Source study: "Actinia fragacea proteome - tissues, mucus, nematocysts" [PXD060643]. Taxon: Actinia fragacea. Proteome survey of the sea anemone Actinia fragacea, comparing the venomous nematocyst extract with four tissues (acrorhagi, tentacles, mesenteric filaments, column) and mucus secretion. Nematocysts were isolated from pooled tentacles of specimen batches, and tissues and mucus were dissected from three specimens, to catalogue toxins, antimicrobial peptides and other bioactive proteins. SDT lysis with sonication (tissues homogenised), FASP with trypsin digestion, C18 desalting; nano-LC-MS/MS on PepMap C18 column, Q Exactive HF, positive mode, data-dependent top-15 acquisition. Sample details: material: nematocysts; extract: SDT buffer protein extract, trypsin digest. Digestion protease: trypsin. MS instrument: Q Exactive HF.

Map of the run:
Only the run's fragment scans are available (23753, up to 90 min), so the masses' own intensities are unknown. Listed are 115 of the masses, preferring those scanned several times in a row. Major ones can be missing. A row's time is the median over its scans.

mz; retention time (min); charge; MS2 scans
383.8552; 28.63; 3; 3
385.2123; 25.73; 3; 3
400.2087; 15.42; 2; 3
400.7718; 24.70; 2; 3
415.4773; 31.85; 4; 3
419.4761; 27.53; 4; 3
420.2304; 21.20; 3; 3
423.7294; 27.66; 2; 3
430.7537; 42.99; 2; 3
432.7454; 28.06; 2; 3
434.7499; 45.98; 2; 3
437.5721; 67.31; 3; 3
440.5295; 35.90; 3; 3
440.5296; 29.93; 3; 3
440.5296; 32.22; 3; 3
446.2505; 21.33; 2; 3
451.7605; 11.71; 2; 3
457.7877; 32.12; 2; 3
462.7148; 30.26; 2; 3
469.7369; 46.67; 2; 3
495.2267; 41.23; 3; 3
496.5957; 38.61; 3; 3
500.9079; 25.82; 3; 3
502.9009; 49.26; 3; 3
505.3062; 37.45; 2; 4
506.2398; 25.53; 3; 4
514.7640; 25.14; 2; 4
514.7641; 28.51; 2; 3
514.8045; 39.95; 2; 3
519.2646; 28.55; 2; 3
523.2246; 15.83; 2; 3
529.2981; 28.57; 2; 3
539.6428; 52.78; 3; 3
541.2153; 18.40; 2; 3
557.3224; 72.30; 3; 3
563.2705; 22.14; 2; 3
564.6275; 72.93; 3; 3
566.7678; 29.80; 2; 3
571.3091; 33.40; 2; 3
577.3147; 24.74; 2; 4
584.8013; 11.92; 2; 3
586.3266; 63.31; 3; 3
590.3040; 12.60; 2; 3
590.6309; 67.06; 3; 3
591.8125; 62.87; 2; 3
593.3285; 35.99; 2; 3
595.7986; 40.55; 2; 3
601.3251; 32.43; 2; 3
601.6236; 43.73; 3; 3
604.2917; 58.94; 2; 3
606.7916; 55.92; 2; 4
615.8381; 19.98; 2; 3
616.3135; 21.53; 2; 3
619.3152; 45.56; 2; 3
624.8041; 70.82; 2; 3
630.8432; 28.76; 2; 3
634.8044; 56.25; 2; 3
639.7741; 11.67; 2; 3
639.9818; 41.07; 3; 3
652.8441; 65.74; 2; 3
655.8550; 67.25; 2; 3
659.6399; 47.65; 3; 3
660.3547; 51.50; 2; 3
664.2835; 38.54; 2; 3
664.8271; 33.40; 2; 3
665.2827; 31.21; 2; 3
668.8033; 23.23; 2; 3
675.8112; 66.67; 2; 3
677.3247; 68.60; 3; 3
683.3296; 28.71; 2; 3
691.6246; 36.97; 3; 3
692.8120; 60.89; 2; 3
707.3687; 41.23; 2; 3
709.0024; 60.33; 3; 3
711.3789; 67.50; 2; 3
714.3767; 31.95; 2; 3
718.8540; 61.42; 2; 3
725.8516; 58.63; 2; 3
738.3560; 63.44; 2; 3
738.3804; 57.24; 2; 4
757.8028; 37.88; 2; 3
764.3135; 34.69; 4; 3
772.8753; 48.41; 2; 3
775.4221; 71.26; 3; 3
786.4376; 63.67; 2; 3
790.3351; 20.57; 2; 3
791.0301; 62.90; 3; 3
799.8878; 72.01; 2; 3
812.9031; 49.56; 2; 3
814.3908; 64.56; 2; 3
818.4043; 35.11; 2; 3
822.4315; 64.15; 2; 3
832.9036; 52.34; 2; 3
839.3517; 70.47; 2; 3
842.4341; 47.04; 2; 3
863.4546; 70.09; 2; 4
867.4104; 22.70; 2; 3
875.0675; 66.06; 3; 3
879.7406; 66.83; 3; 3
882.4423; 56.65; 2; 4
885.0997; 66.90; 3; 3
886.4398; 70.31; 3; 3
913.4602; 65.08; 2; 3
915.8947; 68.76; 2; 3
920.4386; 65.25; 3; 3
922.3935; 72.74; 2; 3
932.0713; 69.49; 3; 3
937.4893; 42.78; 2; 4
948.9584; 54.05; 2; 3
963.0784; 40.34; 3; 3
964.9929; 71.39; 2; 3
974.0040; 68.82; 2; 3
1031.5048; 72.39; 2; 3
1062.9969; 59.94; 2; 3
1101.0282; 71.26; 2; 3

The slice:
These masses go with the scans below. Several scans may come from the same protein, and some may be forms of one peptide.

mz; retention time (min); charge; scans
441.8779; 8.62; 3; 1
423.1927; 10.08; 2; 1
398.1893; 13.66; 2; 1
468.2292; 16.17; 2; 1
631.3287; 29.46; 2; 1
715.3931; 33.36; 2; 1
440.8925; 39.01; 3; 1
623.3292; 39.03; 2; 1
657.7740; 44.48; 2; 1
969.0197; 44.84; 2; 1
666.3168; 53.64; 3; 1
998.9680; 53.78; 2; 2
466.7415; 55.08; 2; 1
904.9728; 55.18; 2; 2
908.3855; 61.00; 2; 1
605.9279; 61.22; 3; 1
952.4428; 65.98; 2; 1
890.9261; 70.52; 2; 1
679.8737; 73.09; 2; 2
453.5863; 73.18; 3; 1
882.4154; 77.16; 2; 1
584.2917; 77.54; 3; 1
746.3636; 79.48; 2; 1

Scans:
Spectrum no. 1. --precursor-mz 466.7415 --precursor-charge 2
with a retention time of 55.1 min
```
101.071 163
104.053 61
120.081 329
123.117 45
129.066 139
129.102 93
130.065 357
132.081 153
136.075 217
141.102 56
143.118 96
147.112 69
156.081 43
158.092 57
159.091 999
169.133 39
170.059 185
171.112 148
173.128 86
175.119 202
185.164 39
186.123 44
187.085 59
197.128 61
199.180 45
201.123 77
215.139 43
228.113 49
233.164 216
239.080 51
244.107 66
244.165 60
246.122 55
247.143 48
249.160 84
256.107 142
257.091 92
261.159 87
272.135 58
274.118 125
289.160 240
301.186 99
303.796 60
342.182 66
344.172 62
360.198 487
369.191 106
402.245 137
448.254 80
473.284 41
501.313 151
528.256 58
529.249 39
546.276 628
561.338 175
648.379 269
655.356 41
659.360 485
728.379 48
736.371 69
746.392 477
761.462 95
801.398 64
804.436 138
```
Fragment matches:
m/z 159.091: imm(W)
m/z 546.276: y5
m/z 360.198: y4
m/z 659.360: y6
m/z 746.392: y7
m/z 289.160: y3
m/z 175.119: y1
m/z 101.071: int. AG-CO
m/z 256.107: b2-H2O
m/z 129.066: int. AG
m/z 274.118: b2
m/z 369.191: b3-H2O
m/z 173.128: int. SL-CO
m/z 201.123: int. SL
m/z 272.135: y3-NH3
m/z 158.092: y1-NH3
m/z 246.122: a2
m/z 728.379: y7-H2O
m/z 529.249: y5-NH3
Likeliest peptide: WSLWAGGR (99%)
Protein: Transmembrane emp24 domain-containing protein 4-like (LOC116287105, A0A6P8HAQ9, Actinia tenebrosa)
Likely co-fragmented peptide: VAIFVIGGR (2+, m/z 466.29): b2 171.112, y4 402.245, y5 501.313, y6 648.379, y7 761.462

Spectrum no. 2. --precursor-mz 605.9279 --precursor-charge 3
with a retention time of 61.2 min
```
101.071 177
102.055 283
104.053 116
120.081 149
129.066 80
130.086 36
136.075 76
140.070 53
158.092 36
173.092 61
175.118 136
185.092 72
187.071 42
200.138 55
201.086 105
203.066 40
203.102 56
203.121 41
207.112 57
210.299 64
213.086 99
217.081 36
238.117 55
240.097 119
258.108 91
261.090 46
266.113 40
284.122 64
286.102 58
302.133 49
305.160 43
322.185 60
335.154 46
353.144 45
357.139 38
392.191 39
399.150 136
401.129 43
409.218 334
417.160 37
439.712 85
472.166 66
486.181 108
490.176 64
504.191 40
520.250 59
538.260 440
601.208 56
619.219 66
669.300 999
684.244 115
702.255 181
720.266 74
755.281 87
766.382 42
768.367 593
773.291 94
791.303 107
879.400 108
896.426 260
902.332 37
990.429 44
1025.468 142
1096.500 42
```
Fragment matches:
m/z 669.300: y5
m/z 768.367: y6
m/z 538.260: y4
m/z 409.218: y3
m/z 102.055: a1
m/z 896.426: y7
m/z 702.255: b7-H2O
m/z 101.071: imm(Q)
m/z 120.081: imm(F)
m/z 1025.468: y8
m/z 175.118: y1
m/z 399.150: b4-H2O
m/z 240.097: int. EQ-H2O
m/z 104.053: imm(M)
m/z 879.400: y7-NH3
m/z 486.181: b5-H2O
m/z 791.303: b8
m/z 201.086: int. AE
m/z 213.086: b2-H2O
m/z 773.291: b8-H2O
m/z 258.108: int. EQ
m/z 439.712: y7-H2O²⁺
m/z 720.266: b7
m/z 619.219: b6
m/z 284.122: b3-H2O
m/z 173.092: int. TA
m/z 322.185: y2
m/z 520.250: y4-H2O
m/z 203.102: a2
m/z 601.208: b6-H2O
m/z 302.133: b3
m/z 261.090: int. ME
m/z 335.154: y5²⁺
m/z 305.160: y2-NH3
m/z 187.071: int. AD
m/z 1096.500: y9
m/z 504.191: b5
m/z 203.066: int. DS
m/z 392.191: y3-NH3
m/z 417.160: b4
m/z 902.332: b9-H2O
m/z 158.092: y1-NH3
m/z 217.081: int. DT
Likeliest peptide: ETADSDTAEQVMESFR (99%)
Protein: Alpha-actinin-1-like (LOC116297027, A0A6P8HXB0, Actinia tenebrosa)

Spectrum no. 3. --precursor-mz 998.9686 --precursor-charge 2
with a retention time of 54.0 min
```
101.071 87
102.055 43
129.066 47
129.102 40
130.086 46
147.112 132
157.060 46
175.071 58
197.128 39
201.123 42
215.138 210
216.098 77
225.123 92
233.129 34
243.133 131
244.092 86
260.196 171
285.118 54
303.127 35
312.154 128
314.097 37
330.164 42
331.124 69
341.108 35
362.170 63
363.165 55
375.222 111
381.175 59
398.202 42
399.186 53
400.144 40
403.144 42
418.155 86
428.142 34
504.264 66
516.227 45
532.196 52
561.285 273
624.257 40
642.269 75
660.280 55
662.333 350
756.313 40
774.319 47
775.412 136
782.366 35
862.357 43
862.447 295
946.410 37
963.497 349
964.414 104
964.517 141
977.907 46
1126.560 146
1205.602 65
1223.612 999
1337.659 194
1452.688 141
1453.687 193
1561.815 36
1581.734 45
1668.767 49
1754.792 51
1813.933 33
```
Fragment matches:
m/z 1223.612: y11
m/z 662.333: y6
m/z 963.497: y9
m/z 862.447: y8
m/z 561.285: y5
m/z 215.138: a2
m/z 1337.659: y12
m/z 1453.687: y13 iso1
m/z 260.196: y2
m/z 1126.560: y10
m/z 1452.688: y13
m/z 775.412: y7
m/z 147.112: y1
m/z 243.133: b2
m/z 312.154: b3-H2O
m/z 375.222: y3
m/z 225.123: b2-H2O
m/z 101.071: imm(Q)
m/z 244.092: int. QD
m/z 418.155: int. SSQD
m/z 216.098: int. SQ
m/z 642.269: b6-H2O
m/z 331.124: int. SQD
m/z 504.264: y4
m/z 1205.602: y11-H2O
m/z 362.170: int. PYT
m/z 175.071: int. SS
m/z 660.280: b6
m/z 285.118: int. SSQ-H2O
m/z 399.186: b4-H2O
m/z 1754.792: y16
m/z 774.319: b7
m/z 157.060: int. SS-H2O
m/z 130.086: y1-NH3
m/z 102.055: a1
m/z 403.144: int. TGED
m/z 330.164: b3
m/z 201.123: int. LS
m/z 129.102: y1-H2O
m/z 756.313: b7-H2O
m/z 303.127: int. SSQ
m/z 782.366: y14-NH3²⁺
Likeliest peptide: Q[Deamidated]LSSQDNPYTSLTGEDIK (99%)
Protein: Alpha-actinin-1-like (LOC116297027, A0A6P8HXB0, Actinia tenebrosa)

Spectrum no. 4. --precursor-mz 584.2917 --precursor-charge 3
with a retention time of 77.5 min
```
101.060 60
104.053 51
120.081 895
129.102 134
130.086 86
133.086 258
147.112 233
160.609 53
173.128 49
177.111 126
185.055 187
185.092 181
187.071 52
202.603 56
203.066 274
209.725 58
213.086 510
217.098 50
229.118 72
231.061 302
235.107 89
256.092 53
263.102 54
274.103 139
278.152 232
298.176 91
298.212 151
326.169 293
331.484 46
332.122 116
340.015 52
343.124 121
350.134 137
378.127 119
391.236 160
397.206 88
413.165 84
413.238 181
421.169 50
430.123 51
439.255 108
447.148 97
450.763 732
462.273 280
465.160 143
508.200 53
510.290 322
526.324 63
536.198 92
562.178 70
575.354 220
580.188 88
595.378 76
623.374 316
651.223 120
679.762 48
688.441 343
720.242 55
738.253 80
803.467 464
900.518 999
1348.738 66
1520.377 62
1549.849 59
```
Fragment matches:
m/z 900.518: y8
m/z 120.081: imm(F)
m/z 450.763: y8²⁺
m/z 213.086: int. PD
m/z 803.467: y7
m/z 688.441: y6
m/z 510.290: int. PDILA
m/z 623.374: int. PDILAL
m/z 231.061: b2
m/z 326.169: int. LPD
m/z 462.273: y4
m/z 203.066: a2
m/z 147.112: y1
m/z 278.152: y2
m/z 575.354: y5
m/z 185.092: int. PD-CO
m/z 413.238: int. DILA
m/z 391.236: y3
m/z 298.212: int. ILA
m/z 465.160: b4
m/z 274.103: int. SDA
m/z 350.134: a3
m/z 129.102: y1-H2O
m/z 651.223: b6
m/z 378.127: b3
m/z 439.255: int. LPDI
m/z 447.148: b4-H2O
m/z 298.176: int. SLP
m/z 235.107: int. FS
m/z 580.188: b5
m/z 130.086: y1-NH3
m/z 738.253: b7
m/z 229.118: int. DI
m/z 562.178: b5-H2O
m/z 720.242: b7-H2O
m/z 263.102: int. DF
m/z 256.092: int. SDA-H2O
m/z 187.071: int. DA
m/z 104.053: imm(M)
m/z 421.169: int. FSDA
m/z 217.098: int. FS-H2O
Likeliest peptide: DDFSDASLPDILALMK (99%)
Protein: Alpha-actinin-1-like (LOC116297027, A0A6P8HXB0, Actinia tenebrosa)

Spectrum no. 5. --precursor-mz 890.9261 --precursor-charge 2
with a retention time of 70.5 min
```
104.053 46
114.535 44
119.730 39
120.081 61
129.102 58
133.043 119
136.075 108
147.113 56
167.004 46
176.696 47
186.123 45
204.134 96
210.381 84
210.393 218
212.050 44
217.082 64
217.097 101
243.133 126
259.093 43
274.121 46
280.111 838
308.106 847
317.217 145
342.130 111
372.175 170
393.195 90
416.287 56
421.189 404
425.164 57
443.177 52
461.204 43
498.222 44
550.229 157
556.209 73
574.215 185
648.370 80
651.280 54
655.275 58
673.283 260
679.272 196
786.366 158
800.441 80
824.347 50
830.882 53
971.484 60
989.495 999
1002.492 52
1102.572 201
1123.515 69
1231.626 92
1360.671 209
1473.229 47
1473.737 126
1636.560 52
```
Fragment matches:
m/z 989.495: y9
m/z 308.106: b2
m/z 280.111: a2
m/z 421.189: b3
m/z 673.283: int. PDETMV
m/z 1360.671: y12
m/z 1102.572: y10
m/z 679.272: b5
m/z 574.215: int. PDETM
m/z 372.175: int. IEE
m/z 550.229: b4
m/z 317.217: y3
m/z 243.133: int. IE
m/z 1473.737: y13
m/z 133.043: a1
m/z 342.130: int. PDE
m/z 204.134: y2
m/z 1231.626: y11
m/z 393.195: a3
m/z 648.370: y6
m/z 120.081: imm(F)
m/z 971.484: y9-H2O
m/z 129.102: y1-H2O
m/z 147.113: y1
m/z 416.287: y4
m/z 651.280: a5
m/z 443.177: int. PDET
m/z 104.053: imm(M)
m/z 186.123: y2-H2O
m/z 259.093: int. EE
m/z 461.204: int. ETMV
Likeliest peptide: C[Carbamidomethyl]FIEEIPDETMVIGK (99%)
Protein: Transmembrane emp24 domain-containing protein 4-like (LOC116287105, A0A6P8HAQ9, Actinia tenebrosa)

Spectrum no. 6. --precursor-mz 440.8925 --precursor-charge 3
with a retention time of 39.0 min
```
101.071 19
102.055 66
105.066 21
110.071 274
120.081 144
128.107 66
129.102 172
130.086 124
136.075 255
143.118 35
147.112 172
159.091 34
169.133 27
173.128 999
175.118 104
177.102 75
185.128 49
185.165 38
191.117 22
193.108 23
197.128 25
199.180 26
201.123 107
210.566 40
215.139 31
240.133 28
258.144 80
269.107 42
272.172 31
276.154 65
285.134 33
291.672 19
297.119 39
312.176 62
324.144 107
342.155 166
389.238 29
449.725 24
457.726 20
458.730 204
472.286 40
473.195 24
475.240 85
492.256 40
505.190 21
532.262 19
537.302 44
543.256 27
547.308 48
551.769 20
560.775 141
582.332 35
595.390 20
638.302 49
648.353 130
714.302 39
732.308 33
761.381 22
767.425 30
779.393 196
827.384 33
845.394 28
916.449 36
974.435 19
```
Fragment matches:
m/z 173.128: a2
m/z 110.071: imm(H)
m/z 458.730: y8²⁺
m/z 779.393: y7
m/z 147.112: y1
m/z 129.102: y1-H2O
m/z 342.155: int. GFH
m/z 120.081: imm(F)
m/z 560.775: y10²⁺
m/z 648.353: y6
m/z 130.086: y1-NH3
m/z 201.123: b2
m/z 258.144: b3
m/z 102.055: imm(E)
m/z 276.154: y2
m/z 547.308: y5
m/z 269.107: int. HM
m/z 916.449: y8
m/z 285.134: int. FH
m/z 215.139: int. TL
m/z 389.238: y3
m/z 240.133: b3-H2O
m/z 197.128: int. TL-H2O
m/z 449.725: y8-H2O²⁺
m/z 473.195: int. GFHM
m/z 761.381: y7-H2O
m/z 551.769: y10-H2O²⁺
m/z 532.262: y9²⁺
Likeliest peptide: SIGFHMTGTLEK (99%)
Protein: Alpha-actinin-1-like (LOC116297027, A0A6P8HXB0, Actinia tenebrosa)

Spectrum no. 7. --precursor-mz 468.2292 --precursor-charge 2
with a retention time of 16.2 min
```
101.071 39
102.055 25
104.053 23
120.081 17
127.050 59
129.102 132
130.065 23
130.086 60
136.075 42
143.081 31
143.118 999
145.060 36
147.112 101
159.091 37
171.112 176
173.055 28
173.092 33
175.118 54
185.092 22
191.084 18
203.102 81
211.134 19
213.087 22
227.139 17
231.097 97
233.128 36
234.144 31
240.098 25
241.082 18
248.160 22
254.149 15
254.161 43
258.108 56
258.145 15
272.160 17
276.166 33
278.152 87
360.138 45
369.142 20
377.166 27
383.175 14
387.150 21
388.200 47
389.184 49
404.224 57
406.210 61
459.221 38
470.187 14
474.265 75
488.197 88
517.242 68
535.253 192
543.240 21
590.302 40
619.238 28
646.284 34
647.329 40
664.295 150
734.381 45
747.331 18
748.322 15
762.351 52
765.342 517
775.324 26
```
Fragment matches:
m/z 143.118: a2
m/z 765.342: y6
m/z 535.253: y4
m/z 171.112: b2
m/z 664.295: y5
m/z 129.102: y1-H2O
m/z 147.112: y1
m/z 231.097: int. TE
m/z 488.197: int. TEEQ
m/z 278.152: y2
m/z 203.102: int. TE-CO
m/z 517.242: y4-H2O
m/z 406.210: y3
m/z 130.086: y1-NH3
m/z 258.108: int. EQ
m/z 389.184: y3-NH3
m/z 388.200: y3-H2O
m/z 360.138: int. TEE
m/z 101.071: imm(Q)
m/z 459.221: parent-H2O²⁺
m/z 646.284: y5-H2O
m/z 240.098: int. EQ-H2O
m/z 102.055: imm(E)
m/z 104.053: imm(M)
m/z 213.087: int. TE-H2O
m/z 387.150: int. EEQ
m/z 369.142: int. EEQ-H2O
m/z 747.331: y6-H2O
m/z 272.160: b3
m/z 254.149: b3-H2O
m/z 748.322: y6-NH3
m/z 383.175: y6²⁺
Likeliest peptide: GITEEQMK (99%)
Protein: Alpha-actinin-1-like (LOC116297027, A0A6P8HXB0, Actinia tenebrosa)

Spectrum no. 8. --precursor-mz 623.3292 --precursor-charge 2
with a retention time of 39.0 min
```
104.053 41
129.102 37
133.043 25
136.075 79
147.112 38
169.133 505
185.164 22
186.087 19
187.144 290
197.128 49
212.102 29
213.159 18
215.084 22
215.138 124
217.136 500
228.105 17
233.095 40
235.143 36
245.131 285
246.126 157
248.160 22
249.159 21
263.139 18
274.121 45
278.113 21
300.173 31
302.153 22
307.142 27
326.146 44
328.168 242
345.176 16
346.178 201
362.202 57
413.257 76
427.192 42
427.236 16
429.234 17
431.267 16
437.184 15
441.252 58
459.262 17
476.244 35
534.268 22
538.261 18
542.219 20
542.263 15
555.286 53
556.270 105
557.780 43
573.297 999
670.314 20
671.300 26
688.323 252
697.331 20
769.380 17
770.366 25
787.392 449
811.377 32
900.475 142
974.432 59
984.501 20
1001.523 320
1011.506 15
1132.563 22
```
Fragment matches:
m/z 573.297: y5
m/z 217.136: a2
m/z 787.392: y7
m/z 1001.523: y9
m/z 187.144: int. TI-CO
m/z 245.131: b2
m/z 688.323: y6
m/z 328.168: b3-H2O
m/z 346.178: b3
m/z 900.475: y8
m/z 215.138: int. TI
m/z 556.270: y5-NH3
m/z 441.252: b4-H2O
m/z 362.202: y3
m/z 555.286: y5-H2O
m/z 197.128: int. TI-H2O
m/z 326.146: int. PNN
m/z 557.780: y10-H2O²⁺
m/z 427.192: int. PNNT
m/z 104.053: imm(M)
m/z 233.095: int. MT
m/z 147.112: y1
m/z 129.102: y1-H2O
m/z 476.244: y4
m/z 212.102: int. PN
m/z 671.300: y6-NH3
m/z 770.366: y7-NH3
m/z 1132.563: y10
m/z 248.160: y2
m/z 215.084: int. MT-H2O
m/z 185.164: int. IV-CO
m/z 984.501: y9-NH3
m/z 670.314: y6-H2O
m/z 213.159: int. IV
m/z 459.262: b4
m/z 429.234: int. TIVD
m/z 769.380: y7-H2O
m/z 345.176: y3-NH3
m/z 431.267: a4
Likeliest peptide: LMTIVDPNNTK (99%)
Protein: Alpha-actinin-1-like (LOC116297027, A0A6P8HXB0, Actinia tenebrosa)

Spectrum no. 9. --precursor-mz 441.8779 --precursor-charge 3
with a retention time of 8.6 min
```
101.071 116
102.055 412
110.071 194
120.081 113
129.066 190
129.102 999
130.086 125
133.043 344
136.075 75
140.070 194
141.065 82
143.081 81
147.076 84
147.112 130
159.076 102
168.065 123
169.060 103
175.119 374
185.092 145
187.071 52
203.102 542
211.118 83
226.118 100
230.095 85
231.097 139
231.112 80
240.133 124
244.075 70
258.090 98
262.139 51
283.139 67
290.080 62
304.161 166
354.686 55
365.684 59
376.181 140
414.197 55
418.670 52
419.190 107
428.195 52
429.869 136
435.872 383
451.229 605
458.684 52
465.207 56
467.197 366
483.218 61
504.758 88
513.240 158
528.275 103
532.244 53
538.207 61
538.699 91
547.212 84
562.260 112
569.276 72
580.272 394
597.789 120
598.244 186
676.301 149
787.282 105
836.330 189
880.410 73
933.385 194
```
Fragment matches:
m/z 451.229: y3
m/z 102.055: a1
m/z 580.272: y4
m/z 435.872: parent-H2O³⁺
m/z 175.119: y1
m/z 598.244: b6-H2O
m/z 304.161: y2
m/z 597.789: y10²⁺
m/z 120.081: imm(F)
m/z 562.260: y4-H2O
m/z 169.060: b2-H2O
m/z 159.076: a2
m/z 226.118: y3²⁺
m/z 504.758: y8²⁺
m/z 880.410: y7
m/z 569.276: y9²⁺
m/z 483.218: b5-H2O
m/z 354.686: y5²⁺
m/z 428.195: b8-H2O²⁺
m/z 187.071: b2
Likeliest peptide: EGEKGDKEFER (99%)
Protein: Alpha-actinin-1-like (LOC116297027, A0A6P8HXB0, Actinia tenebrosa)
Likely co-fragmented peptide: TEC[Carbamidomethyl]PC[Carbamidomethyl]YHNDK (3+, m/z 441.84): y1 147.112, b2 231.097, y2 262.139, y3 376.181, y4 513.240, y5 676.301, y6 836.330, y7 933.385

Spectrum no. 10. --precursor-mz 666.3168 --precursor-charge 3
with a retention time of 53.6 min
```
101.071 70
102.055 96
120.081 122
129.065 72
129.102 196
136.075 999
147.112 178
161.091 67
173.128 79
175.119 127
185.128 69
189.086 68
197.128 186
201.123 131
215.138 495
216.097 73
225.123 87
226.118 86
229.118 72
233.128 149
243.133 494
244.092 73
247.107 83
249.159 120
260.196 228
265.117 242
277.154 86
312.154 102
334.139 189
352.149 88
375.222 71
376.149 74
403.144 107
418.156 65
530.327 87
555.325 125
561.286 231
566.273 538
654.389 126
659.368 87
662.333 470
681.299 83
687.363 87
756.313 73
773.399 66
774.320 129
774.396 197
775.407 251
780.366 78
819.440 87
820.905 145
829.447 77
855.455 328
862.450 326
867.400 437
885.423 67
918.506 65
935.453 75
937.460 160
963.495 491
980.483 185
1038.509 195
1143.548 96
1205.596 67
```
Same neutral mass as scan 3, in a different charge state and at about the same time. Recurring here: that scan's b7, y1, y2, y3, y5, y6, y8 and y9.
Fragment matches:
m/z 136.075: imm(Y)
m/z 215.138: a2
m/z 243.133: b2
m/z 963.495: y9
m/z 662.333: y6
m/z 862.450: y8
m/z 265.117: int. YT
m/z 561.286: y5
m/z 260.196: y2
m/z 129.102: y1-H2O
m/z 334.139: int. YTS-H2O
m/z 147.112: y1
m/z 201.123: int. LS
m/z 774.320: b7
m/z 403.144: int. TGED
m/z 312.154: b3-H2O
m/z 102.055: a1
m/z 352.149: int. YTS
m/z 225.123: b2-H2O
m/z 247.107: int. YT-H2O
m/z 173.128: int. LS-CO
m/z 244.092: int. QD
m/z 756.313: b7-H2O
m/z 216.097: int. SQ
m/z 229.118: int. DI
m/z 375.222: y3
m/z 101.071: imm(Q)
m/z 189.086: int. TS
m/z 1205.596: y11-H2O
m/z 161.091: int. TS-CO
m/z 418.156: int. SSQD
Likeliest peptide: Q[Deamidated]LSSQDNPYTSLTGEDIK (75%); alternatively QLSSQDN[Deamidated]PYTSLTGEDIK (15%); alternatively QLSSQ[Deamidated]DNPYTSLTGEDIK (5%)
Localization is not certain.
Protein: Alpha-actinin-1-like (LOC116297027, A0A6P8HXB0, Actinia tenebrosa)

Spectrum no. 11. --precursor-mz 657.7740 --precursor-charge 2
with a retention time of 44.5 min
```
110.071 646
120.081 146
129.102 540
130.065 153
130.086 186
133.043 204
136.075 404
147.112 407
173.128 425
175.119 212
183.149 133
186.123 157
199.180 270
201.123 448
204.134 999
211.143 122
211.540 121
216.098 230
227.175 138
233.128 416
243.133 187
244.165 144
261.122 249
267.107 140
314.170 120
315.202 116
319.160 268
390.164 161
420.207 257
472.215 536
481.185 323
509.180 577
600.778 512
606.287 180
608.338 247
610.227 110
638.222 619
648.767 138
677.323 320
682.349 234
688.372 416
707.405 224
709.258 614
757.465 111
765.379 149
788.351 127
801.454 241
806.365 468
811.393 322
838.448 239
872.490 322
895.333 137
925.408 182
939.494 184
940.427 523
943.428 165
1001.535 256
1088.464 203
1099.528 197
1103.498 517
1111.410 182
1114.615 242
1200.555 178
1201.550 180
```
Fragment matches:
m/z 204.134: y2
m/z 110.071: imm(H)
m/z 638.222: b5
m/z 709.258: b6
m/z 509.180: b4
m/z 129.102: y1-H2O
m/z 472.215: y8²⁺
m/z 806.365: y7
m/z 147.112: y1
m/z 481.185: a4
m/z 677.323: y6
m/z 319.160: y3
m/z 420.207: y4
m/z 130.086: y1-NH3
m/z 1111.410: b9
m/z 925.408: y8-H2O
m/z 606.287: y5
m/z 943.428: y8
m/z 186.123: y2-H2O
m/z 648.767: parent-H2O²⁺
m/z 895.333: b7
m/z 788.351: y7-H2O
m/z 610.227: a5
Likeliest peptide: C[Pyro-carbamidomethyl]DIHEAWTDGK (70%); alternatively something unlisted (30%)
Protein: Alpha-actinin-1-like (LOC116297027, A0A6P8HXB0, Actinia tenebrosa), if the peptide is right

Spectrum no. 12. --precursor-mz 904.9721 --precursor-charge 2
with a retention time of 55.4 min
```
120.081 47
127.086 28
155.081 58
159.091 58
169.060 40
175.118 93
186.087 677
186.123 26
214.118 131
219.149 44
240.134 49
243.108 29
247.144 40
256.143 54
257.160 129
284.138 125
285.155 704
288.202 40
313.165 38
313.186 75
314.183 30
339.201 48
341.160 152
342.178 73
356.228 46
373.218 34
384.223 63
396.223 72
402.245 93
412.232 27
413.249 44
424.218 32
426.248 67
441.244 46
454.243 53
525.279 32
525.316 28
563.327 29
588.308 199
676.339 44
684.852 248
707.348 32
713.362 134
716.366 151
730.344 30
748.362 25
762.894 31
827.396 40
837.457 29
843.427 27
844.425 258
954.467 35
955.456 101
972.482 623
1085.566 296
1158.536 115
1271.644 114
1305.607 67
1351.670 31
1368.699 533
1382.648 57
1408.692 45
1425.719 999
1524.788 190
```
Fragment matches:
m/z 1425.719: y12
m/z 285.155: b3
m/z 186.087: b2
m/z 972.482: y8
m/z 1368.699: y11
m/z 1085.566: y9
m/z 844.425: y7
m/z 684.852: y11²⁺
m/z 588.308: y5
m/z 1524.788: y13
m/z 341.160: int. GPW
m/z 716.366: y6
m/z 713.362: y12²⁺
m/z 214.118: int. NV
m/z 257.160: a3
m/z 284.138: int. PW
m/z 1271.644: y10
m/z 955.456: y8-NH3
m/z 175.118: y1
m/z 402.245: y3
m/z 313.186: int. NVV
m/z 384.223: b4
m/z 155.081: int. GP
m/z 159.091: imm(W)
m/z 256.143: int. PW-CO
m/z 454.243: int. GPWI
m/z 356.228: a4
m/z 441.244: b5
m/z 1408.692: y12-NH3
m/z 413.249: a5
m/z 676.339: y11-NH3²⁺
m/z 169.060: b2-NH3
m/z 288.202: y2
m/z 827.396: y7-NH3
m/z 954.467: y8-H2O
m/z 707.348: b7-NH3
m/z 424.218: b5-NH3
m/z 525.279: int. PWIQ
m/z 762.894: y13²⁺
m/z 1351.670: y11-NH3
m/z 837.457: b8
m/z 127.086: int. GP-CO
m/z 186.123: int. NV-CO
Likeliest peptide: ANVVGPWIQQQGENLR (99%)
Protein: Alpha-actinin-1-like (LOC116297027, A0A6P8HXB0, Actinia tenebrosa)
Likely co-fragmented peptide: VFEQFGEELENNPTR (2+, m/z 904.92): b2 247.144, y3 373.218, y6 730.344, y7 843.427, y10 1158.536, y11 1305.607

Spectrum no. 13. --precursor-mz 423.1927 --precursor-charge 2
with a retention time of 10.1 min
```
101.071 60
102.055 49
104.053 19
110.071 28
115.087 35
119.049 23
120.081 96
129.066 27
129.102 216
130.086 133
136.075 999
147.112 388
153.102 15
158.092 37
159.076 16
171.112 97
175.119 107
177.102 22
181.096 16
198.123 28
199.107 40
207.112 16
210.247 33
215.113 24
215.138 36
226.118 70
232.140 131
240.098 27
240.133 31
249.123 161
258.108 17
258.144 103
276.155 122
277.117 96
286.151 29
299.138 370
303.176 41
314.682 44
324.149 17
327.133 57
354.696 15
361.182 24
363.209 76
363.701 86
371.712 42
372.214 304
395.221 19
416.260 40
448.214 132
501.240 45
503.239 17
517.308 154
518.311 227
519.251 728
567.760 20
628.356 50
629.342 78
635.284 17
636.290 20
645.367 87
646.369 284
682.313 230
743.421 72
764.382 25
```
Fragment matches:
m/z 136.075: imm(Y)
m/z 519.251: y5
m/z 299.138: a2
m/z 682.313: y6
m/z 448.214: y4
m/z 232.140: y2
m/z 175.119: y1
m/z 327.133: b2
m/z 102.055: imm(E)
m/z 501.240: y5-H2O
m/z 158.092: y1-NH3
m/z 215.113: y2-NH3
m/z 361.182: y3
m/z 159.076: int. AS
Likeliest peptide: YYASEGR (99%)
Protein: Transmembrane emp24 domain-containing protein 4-like (LOC116287105, A0A6P8HAQ9, Actinia tenebrosa)

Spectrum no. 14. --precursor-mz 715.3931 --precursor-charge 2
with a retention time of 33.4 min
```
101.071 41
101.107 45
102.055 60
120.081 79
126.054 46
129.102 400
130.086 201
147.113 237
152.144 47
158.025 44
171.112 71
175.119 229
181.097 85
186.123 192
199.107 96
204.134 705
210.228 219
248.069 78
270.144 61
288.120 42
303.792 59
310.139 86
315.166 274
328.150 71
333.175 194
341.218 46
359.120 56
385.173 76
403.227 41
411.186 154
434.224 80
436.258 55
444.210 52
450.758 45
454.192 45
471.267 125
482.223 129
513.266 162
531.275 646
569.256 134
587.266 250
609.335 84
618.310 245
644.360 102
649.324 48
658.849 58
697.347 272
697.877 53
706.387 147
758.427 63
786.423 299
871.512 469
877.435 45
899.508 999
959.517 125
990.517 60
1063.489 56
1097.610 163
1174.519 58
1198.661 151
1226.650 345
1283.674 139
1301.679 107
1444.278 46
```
Fragment matches:
m/z 899.508: b8
m/z 204.134: y2
m/z 531.275: y5
m/z 871.512: a8
m/z 129.102: y1-H2O
m/z 1226.650: b11
m/z 786.423: b7
m/z 315.166: b3
m/z 147.113: y1
m/z 130.086: y1-NH3
m/z 333.175: y3
m/z 186.123: y2-H2O
m/z 1097.610: b10
m/z 513.266: y5-H2O
m/z 1198.661: a11
m/z 706.387: parent-H2O²⁺
m/z 1283.674: b12
m/z 471.267: b4
m/z 959.517: y9
m/z 644.360: y6
m/z 199.107: int. PT
m/z 310.139: int. PTE-H2O
m/z 181.097: int. PT-H2O
m/z 434.224: y4
m/z 120.081: imm(F)
m/z 385.173: int. PTEG
m/z 328.150: int. PTE
m/z 171.112: int. PT-CO
m/z 758.427: a7
m/z 102.055: imm(E)
m/z 658.849: y12²⁺
m/z 101.107: imm(K)
m/z 288.120: int. TEG
Likeliest peptide: LSNRPAFLPTEGK (99%)
Protein: Alpha-actinin-1-like (LOC116297027, A0A6P8HXB0, Actinia tenebrosa)

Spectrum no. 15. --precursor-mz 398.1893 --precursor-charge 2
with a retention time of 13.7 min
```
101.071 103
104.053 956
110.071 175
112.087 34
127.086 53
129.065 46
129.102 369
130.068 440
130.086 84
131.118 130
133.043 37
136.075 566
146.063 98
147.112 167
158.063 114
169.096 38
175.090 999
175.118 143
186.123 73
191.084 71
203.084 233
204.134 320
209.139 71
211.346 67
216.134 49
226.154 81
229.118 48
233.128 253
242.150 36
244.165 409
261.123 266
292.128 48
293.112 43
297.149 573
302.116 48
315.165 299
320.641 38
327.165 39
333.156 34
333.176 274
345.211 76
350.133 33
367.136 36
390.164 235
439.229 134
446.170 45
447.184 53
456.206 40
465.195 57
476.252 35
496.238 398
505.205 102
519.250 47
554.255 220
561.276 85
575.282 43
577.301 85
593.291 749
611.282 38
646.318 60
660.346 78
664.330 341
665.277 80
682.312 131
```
Fragment matches:
m/z 175.090: a2
m/z 104.053: imm(M)
m/z 593.291: y5
m/z 297.149: y5²⁺
m/z 136.075: imm(Y)
m/z 496.238: y4
m/z 129.102: y1-H2O
m/z 664.330: y6
m/z 204.134: y2
m/z 315.165: y3-H2O
m/z 333.176: y3
m/z 261.123: int. PY
m/z 233.128: int. PY-CO
m/z 390.164: int. PYE
m/z 203.084: b2
m/z 147.112: y1
m/z 130.086: y1-NH3
m/z 186.123: y2-H2O
m/z 646.318: y6-H2O
m/z 447.184: int. PYEG
m/z 575.282: y5-H2O
m/z 293.112: int. YE
m/z 169.096: int. AP
m/z 350.133: int. YEG
Likeliest peptide: MAPYEGK (99%)
Protein: Alpha-actinin-1-like (LOC116297027, A0A6P8HXB0, Actinia tenebrosa)

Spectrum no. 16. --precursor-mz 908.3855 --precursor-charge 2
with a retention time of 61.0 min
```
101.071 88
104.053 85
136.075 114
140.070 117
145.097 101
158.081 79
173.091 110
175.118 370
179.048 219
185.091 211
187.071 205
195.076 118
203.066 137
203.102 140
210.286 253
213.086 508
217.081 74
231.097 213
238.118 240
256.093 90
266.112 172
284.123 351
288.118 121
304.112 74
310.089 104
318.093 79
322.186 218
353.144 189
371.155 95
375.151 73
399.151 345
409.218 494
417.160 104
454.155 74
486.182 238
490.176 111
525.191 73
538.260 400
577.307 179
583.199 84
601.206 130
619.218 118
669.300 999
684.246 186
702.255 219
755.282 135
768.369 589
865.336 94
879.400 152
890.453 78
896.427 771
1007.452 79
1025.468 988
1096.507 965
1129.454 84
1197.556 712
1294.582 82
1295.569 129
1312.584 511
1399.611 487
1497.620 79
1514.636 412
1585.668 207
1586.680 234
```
The same neutral mass as scan 2, in a different charge state and at about the same time. Recurring here: that scan's y2, y3, y4, y5, y6, y7, y8 and y9.
Fragment matches:
m/z 669.300: y5
m/z 1025.468: y8
m/z 1096.507: y9
m/z 896.427: y7
m/z 1197.556: y10
m/z 768.369: y6
m/z 1312.584: y11
m/z 213.086: b2-H2O
m/z 409.218: y3
m/z 1399.611: y12
m/z 1514.636: y13
m/z 538.260: y4
m/z 175.118: y1
m/z 284.123: b3-H2O
m/z 399.151: b4-H2O
m/z 486.182: b5-H2O
m/z 1586.680: y14 iso1
m/z 702.255: b7-H2O
m/z 322.186: y2
m/z 231.097: b2
m/z 1585.668: y14
m/z 187.071: int. AD
m/z 879.400: y7-NH3
m/z 203.102: a2
m/z 203.066: int. DS
m/z 601.206: b6-H2O
m/z 288.118: int. TAD
m/z 619.218: b6
m/z 173.091: int. TA
m/z 417.160: b4
m/z 145.097: int. TA-CO
m/z 101.071: imm(Q)
m/z 104.053: imm(M)
m/z 1129.454: b11-H2O
m/z 1497.620: y13-NH3
m/z 1007.452: y8-H2O
m/z 318.093: int. DSD
m/z 217.081: int. DT
m/z 304.112: int. SDT
m/z 375.151: int. TADS
Likeliest peptide: ETADSDTAEQVMESFR (99%)
Protein: Alpha-actinin-1-like (LOC116297027, A0A6P8HXB0, Actinia tenebrosa)

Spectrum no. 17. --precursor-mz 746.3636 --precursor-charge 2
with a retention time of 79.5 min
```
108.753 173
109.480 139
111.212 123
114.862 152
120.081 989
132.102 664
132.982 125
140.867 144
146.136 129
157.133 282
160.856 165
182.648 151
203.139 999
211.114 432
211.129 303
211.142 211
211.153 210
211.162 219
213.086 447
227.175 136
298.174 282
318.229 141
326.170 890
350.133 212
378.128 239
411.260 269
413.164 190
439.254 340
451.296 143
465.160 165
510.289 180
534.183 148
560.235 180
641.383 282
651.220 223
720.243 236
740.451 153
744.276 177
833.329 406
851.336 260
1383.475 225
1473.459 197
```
Compared with scan 4, this peptide measures about 259.14 Da lighter. The peaks in common include scan 4's b3, b4 and b6. Shifted by that mass: that scan's y4 to 203.139 (y2 here), y8 to 641.383 (y6 here).
Fragment matches:
m/z 203.139: y2
m/z 120.081: imm(F)
m/z 326.170: int. LPD
m/z 132.102: y1
m/z 833.329: b8-H2O
m/z 439.254: int. LPDI
m/z 298.174: int. SLP
m/z 641.383: y6
m/z 851.336: b8
m/z 378.128: b3
m/z 720.243: b7-H2O
m/z 651.220: b6
m/z 350.133: a3
m/z 510.289: int. PDILA
m/z 465.160: b4
Likeliest peptide: DDFSDASLPDILAL (90%)
Protein: Alpha-actinin-1-like (LOC116297027, A0A6P8HXB0, Actinia tenebrosa)

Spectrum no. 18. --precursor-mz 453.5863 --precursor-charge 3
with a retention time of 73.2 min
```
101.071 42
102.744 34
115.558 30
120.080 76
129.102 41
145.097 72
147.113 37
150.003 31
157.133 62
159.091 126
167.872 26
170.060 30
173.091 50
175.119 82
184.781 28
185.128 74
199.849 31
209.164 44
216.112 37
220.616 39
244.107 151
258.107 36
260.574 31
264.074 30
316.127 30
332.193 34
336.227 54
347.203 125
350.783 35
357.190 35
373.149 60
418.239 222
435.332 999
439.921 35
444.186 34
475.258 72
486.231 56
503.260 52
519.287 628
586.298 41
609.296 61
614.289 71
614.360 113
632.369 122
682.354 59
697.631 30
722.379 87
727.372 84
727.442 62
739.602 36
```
Fragment matches:
m/z 519.287: y5
m/z 418.239: y4
m/z 159.091: imm(W)
m/z 347.203: y3
m/z 632.369: y6
m/z 614.360: y6-H2O
m/z 727.372: b6
m/z 175.119: y1
m/z 614.289: b5
m/z 727.442: y7-H2O
m/z 373.149: int. GWE
m/z 486.231: b4
m/z 101.071: imm(Q)
m/z 586.298: a5
m/z 357.190: b3
m/z 444.186: int. WEQ
Likeliest peptide: IGWEQLLTATAR (99%)
Protein: Alpha-actinin-1-like (LOC116297027, A0A6P8HXB0, Actinia tenebrosa)

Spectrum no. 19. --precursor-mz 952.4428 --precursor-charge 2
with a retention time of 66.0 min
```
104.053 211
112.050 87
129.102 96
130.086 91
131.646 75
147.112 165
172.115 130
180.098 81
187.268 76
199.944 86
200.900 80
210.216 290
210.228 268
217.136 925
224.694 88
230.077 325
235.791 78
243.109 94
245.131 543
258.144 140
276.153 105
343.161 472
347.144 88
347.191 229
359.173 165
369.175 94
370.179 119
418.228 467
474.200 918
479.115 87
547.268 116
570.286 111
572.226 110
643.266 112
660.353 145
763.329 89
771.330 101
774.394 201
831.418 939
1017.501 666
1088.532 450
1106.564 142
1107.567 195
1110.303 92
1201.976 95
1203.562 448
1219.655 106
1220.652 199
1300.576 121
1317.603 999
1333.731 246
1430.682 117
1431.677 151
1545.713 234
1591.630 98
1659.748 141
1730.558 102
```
Fragment matches:
m/z 1317.603: y12
m/z 831.418: y8
m/z 217.136: a2
m/z 474.200: b4
m/z 1017.501: y9
m/z 245.131: b2
m/z 343.161: int. IND
m/z 418.228: y4
m/z 1088.532: y10
m/z 1203.562: y11
m/z 230.077: int. ND
m/z 1545.713: y14
m/z 347.191: y3
m/z 104.053: imm(M)
m/z 774.394: y7
m/z 147.112: y1
m/z 359.173: b3
m/z 1431.677: y13 iso1
m/z 660.353: y6
m/z 1659.748: y15
m/z 258.144: y2-H2O
m/z 1300.576: y12-NH3
m/z 1430.682: y13
m/z 547.268: y5
m/z 276.153: y2
m/z 129.102: y1-H2O
m/z 130.086: y1-NH3
Likeliest peptide: MINDINDAWGNLEAAEK (99%)
Protein: Alpha-actinin-1-like (LOC116297027, A0A6P8HXB0, Actinia tenebrosa)

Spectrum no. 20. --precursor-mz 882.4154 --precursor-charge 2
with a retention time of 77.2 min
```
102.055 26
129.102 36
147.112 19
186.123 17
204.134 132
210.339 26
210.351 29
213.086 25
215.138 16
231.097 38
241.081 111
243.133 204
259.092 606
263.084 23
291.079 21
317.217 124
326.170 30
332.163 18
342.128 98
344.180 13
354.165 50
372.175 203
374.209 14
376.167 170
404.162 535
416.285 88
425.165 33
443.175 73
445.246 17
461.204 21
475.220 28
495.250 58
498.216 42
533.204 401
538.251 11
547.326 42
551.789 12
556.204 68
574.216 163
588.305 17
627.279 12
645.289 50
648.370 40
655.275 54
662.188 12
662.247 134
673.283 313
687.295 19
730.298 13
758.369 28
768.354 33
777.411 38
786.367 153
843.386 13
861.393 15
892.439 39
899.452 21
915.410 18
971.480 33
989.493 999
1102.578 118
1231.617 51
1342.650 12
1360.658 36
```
Compared with scan 5, the neutral mass is about 17.02 Da lighter. The peaks in common include scan 5's y2, y3, y4, y6, y9, y10, y11 and y12. Moved by the same mass: that scan's b2 to 291.079, b3 to 404.162, b4 to 533.204, b5 to 662.247.
Fragment matches:
m/z 989.493: y9
m/z 259.092: int. EE
m/z 404.162: b3
m/z 533.204: b4
m/z 673.283: int. PDETMV
m/z 243.133: int. IE
m/z 372.175: int. IEE
m/z 376.167: a3
m/z 574.216: int. PDETM
m/z 662.247: b5
m/z 204.134: y2
m/z 317.217: y3
m/z 1102.578: y10
m/z 241.081: int. EE-H2O
m/z 342.128: int. PDE
m/z 416.285: y4
m/z 443.175: int. PDET
m/z 495.250: y9²⁺
m/z 1231.617: y11
m/z 354.165: int. IEE-H2O
m/z 547.326: y5
m/z 648.370: y6
m/z 892.439: y8
m/z 777.411: y7
m/z 231.097: int. ET
m/z 1360.658: y12
m/z 129.102: y1-H2O
m/z 971.480: y9-H2O
m/z 326.170: int. IPD
m/z 102.055: imm(E)
m/z 213.086: int. PD
m/z 263.084: a2
m/z 461.204: int. ETMV
m/z 291.079: b2
m/z 147.112: y1
m/z 332.163: int. TMV
m/z 186.123: y2-H2O
m/z 445.246: int. TMVI
m/z 215.138: int. IE-CO
m/z 551.789: y10²⁺
m/z 1342.650: y12-H2O
Likeliest peptide: C[Pyro-carbamidomethyl]FIEEIPDETMVIGK (75%); alternatively something unlisted (25%)
Protein: Transmembrane emp24 domain-containing protein 4-like (LOC116287105, A0A6P8HAQ9, Actinia tenebrosa), if the peptide is right

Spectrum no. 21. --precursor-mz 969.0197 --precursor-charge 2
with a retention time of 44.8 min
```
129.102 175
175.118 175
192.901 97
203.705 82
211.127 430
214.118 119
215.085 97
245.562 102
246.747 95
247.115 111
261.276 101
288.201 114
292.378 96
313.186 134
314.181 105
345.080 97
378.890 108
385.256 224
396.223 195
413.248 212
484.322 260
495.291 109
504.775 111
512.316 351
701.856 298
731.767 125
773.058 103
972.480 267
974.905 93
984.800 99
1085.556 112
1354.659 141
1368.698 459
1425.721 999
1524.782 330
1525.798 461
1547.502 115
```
Against scan 12, this peptide measures about 128.10 Da heavier. The peaks in common include that scan's y1, y2, y8, y9, y11, y12 and y13. Shifted by that mass: scan 12's b2 to 314.181 (b3 here), b3 to 413.248 (b4 here), b4 to 512.316 (b5 here).
Fragment matches:
m/z 1425.721: y12
m/z 1525.798: y13 iso1
m/z 1368.698: y11
m/z 512.316: b5
m/z 1524.782: y13
m/z 972.480: y8
m/z 484.322: a5
m/z 385.256: a4
m/z 413.248: b4
m/z 396.223: b4-NH3
m/z 175.118: y1
m/z 313.186: int. NVV
m/z 214.118: int. NV
m/z 288.201: y2
m/z 1085.556: y9
m/z 495.291: b5-NH3
m/z 314.181: b3
Likeliest peptide: KANVVGPWIQQQGENLR (99%)
Protein: Alpha-actinin-1-like (LOC116297027, A0A6P8HXB0, Actinia tenebrosa)

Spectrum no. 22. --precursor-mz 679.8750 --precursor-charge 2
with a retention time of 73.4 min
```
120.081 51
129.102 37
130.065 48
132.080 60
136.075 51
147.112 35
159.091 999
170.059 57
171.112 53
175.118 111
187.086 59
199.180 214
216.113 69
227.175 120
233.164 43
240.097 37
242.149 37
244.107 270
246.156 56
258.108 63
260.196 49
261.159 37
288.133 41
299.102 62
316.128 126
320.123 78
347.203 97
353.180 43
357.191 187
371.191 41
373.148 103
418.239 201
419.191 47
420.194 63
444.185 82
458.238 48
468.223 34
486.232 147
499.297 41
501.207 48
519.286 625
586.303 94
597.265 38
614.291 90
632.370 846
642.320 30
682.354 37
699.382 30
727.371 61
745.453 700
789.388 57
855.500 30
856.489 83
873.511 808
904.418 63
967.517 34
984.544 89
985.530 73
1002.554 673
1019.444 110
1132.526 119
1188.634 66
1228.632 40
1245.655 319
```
Same neutral mass as scan 18, at another charge and at about the same time. Recurring here: scan 18's b4, b5, b6, y1, y3, y4, y5 and y6.
Fragment matches:
m/z 159.091: imm(W)
m/z 632.370: y6
m/z 873.511: y8
m/z 745.453: y7
m/z 1002.554: y9
m/z 519.286: y5
m/z 1245.655: y11
m/z 244.107: int. GW
m/z 199.180: int. LL-CO
m/z 418.239: y4
m/z 357.191: b3
m/z 486.232: b4
m/z 316.128: int. WE
m/z 227.175: int. LL
m/z 175.118: y1
m/z 373.148: int. GWE
m/z 347.203: y3
m/z 586.303: y10-NH3²⁺
m/z 614.291: b5
m/z 984.544: y9-H2O
m/z 856.489: y8-NH3
m/z 444.185: int. WEQ
m/z 985.530: y9-NH3
m/z 216.113: int. GW-CO
m/z 1188.634: y10
m/z 258.108: int. EQ
m/z 727.371: b6
m/z 246.156: y2
m/z 171.112: b2
m/z 458.238: a4
m/z 501.207: int. GWEQ
m/z 353.180: int. EQL-H2O
m/z 288.133: int. WE-CO
m/z 371.191: int. EQL
m/z 1228.632: y11-NH3
m/z 597.265: b5-NH3
m/z 240.097: int. EQ-H2O
m/z 242.149: int. QL
m/z 468.223: b4-H2O
m/z 699.382: a6
m/z 855.500: y8-H2O
Likeliest peptide: IGWEQLLTATAR (99%)
Protein: Alpha-actinin-1-like (LOC116297027, A0A6P8HXB0, Actinia tenebrosa)

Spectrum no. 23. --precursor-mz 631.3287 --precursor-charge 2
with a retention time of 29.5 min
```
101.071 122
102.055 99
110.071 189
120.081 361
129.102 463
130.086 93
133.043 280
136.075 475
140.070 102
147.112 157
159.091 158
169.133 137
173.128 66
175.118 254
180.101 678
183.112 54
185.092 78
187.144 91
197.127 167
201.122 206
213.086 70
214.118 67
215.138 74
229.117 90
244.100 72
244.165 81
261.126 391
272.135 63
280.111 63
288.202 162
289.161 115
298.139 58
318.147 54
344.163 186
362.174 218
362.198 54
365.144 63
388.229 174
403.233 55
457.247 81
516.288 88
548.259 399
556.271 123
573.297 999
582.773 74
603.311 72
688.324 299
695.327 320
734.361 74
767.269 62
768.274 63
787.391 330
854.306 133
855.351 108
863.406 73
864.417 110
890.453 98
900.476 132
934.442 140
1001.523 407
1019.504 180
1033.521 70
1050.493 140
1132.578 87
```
Compared with scan 8, this peptide measures about 16.00 Da heavier. Shared peaks include that scan's y1, y3, y5, y6, y7, y8 and y9. Shifted by that mass: scan 8's b2 to 261.126, b3 to 362.174.
Fragment matches:
m/z 573.297: y5
m/z 129.102: y1-H2O
m/z 1001.523: y9
m/z 261.126: b2
m/z 787.391: y7
m/z 688.324: y6
m/z 362.174: b3
m/z 344.163: b3-H2O
m/z 197.127: b2-CH4SO
m/z 147.112: y1
m/z 900.476: y8
m/z 556.271: y5-NH3
m/z 130.086: y1-NH3
m/z 457.247: b4-H2O
m/z 362.198: y3
Likeliest peptide: LM[Oxidation]TIVDPNNTK (99%)
Protein: Alpha-actinin-1-like (LOC116297027, A0A6P8HXB0, Actinia tenebrosa)

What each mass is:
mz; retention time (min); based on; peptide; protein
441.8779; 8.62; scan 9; EGEKGDKEFER; Alpha-actinin-1-like (A0A6P8HXB0)
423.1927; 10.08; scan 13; YYASEGR; Transmembrane emp24 domain-containing protein 4-like (A0A6P8HAQ9)
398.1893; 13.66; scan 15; MAPYEGK; Alpha-actinin-1-like (A0A6P8HXB0)
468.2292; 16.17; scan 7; GITEEQMK; Alpha-actinin-1-like (A0A6P8HXB0)
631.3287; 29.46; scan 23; LM[Oxidation]TIVDPNNTK; Alpha-actinin-1-like (A0A6P8HXB0)
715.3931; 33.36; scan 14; LSNRPAFLPTEGK; Alpha-actinin-1-like (A0A6P8HXB0)
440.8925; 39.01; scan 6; SIGFHMTGTLEK; Alpha-actinin-1-like (A0A6P8HXB0)
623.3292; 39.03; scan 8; LMTIVDPNNTK; Alpha-actinin-1-like (A0A6P8HXB0)
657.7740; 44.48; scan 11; C[Pyro-carbamidomethyl]DIHEAWTDGK (uncertain); Alpha-actinin-1-like (A0A6P8HXB0), if the peptide is right
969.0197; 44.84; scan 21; KANVVGPWIQQQGENLR; Alpha-actinin-1-like (A0A6P8HXB0)
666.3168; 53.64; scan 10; Q[Deamidated]LSSQDNPYTSLTGEDIK (site uncertain); Alpha-actinin-1-like (A0A6P8HXB0)
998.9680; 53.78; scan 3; Q[Deamidated]LSSQDNPYTSLTGEDIK; Alpha-actinin-1-like (A0A6P8HXB0)
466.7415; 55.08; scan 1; WSLWAGGR; Transmembrane emp24 domain-containing protein 4-like (A0A6P8HAQ9)
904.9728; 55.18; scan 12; ANVVGPWIQQQGENLR; Alpha-actinin-1-like (A0A6P8HXB0)
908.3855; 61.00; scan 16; ETADSDTAEQVMESFR; Alpha-actinin-1-like (A0A6P8HXB0)
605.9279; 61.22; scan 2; ETADSDTAEQVMESFR; Alpha-actinin-1-like (A0A6P8HXB0)
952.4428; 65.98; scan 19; MINDINDAWGNLEAAEK; Alpha-actinin-1-like (A0A6P8HXB0)
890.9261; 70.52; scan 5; C[Carbamidomethyl]FIEEIPDETMVIGK; Transmembrane emp24 domain-containing protein 4-like (A0A6P8HAQ9)
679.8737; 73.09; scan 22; IGWEQLLTATAR; Alpha-actinin-1-like (A0A6P8HXB0)
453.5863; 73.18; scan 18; IGWEQLLTATAR; Alpha-actinin-1-like (A0A6P8HXB0)
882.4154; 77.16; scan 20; C[Pyro-carbamidomethyl]FIEEIPDETMVIGK (uncertain); Transmembrane emp24 domain-containing protein 4-like (A0A6P8HAQ9), if the peptide is right
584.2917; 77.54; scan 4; DDFSDASLPDILALMK; Alpha-actinin-1-like (A0A6P8HXB0)
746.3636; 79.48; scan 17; DDFSDASLPDILAL; Alpha-actinin-1-like (A0A6P8HXB0)

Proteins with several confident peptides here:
- Scans 1, 5 and 13: 3 peptides of Transmembrane emp24 domain-containing protein 4-like (LOC116287105, A0A6P8HAQ9, Actinia tenebrosa). These scans cover residues 31-45, 83-89 and 111-118 of its 217 residues. Scan 20 may belong here too.
- Scans 2, 3, 4, 6, 7, 8, 9, 10, 12, 14, 15, 16, 17, 18, 19, 21, 22 and 23: 14 peptides of Alpha-actinin-1-like (LOC116297027, A0A6P8HXB0, Actinia tenebrosa). These scans cover residues 342-371, 415-430, 572-589, 626-654, 703-714, 730-737, 772-793, 807-822 and 852-858 of its 880 residues. Scan 11 may belong here too.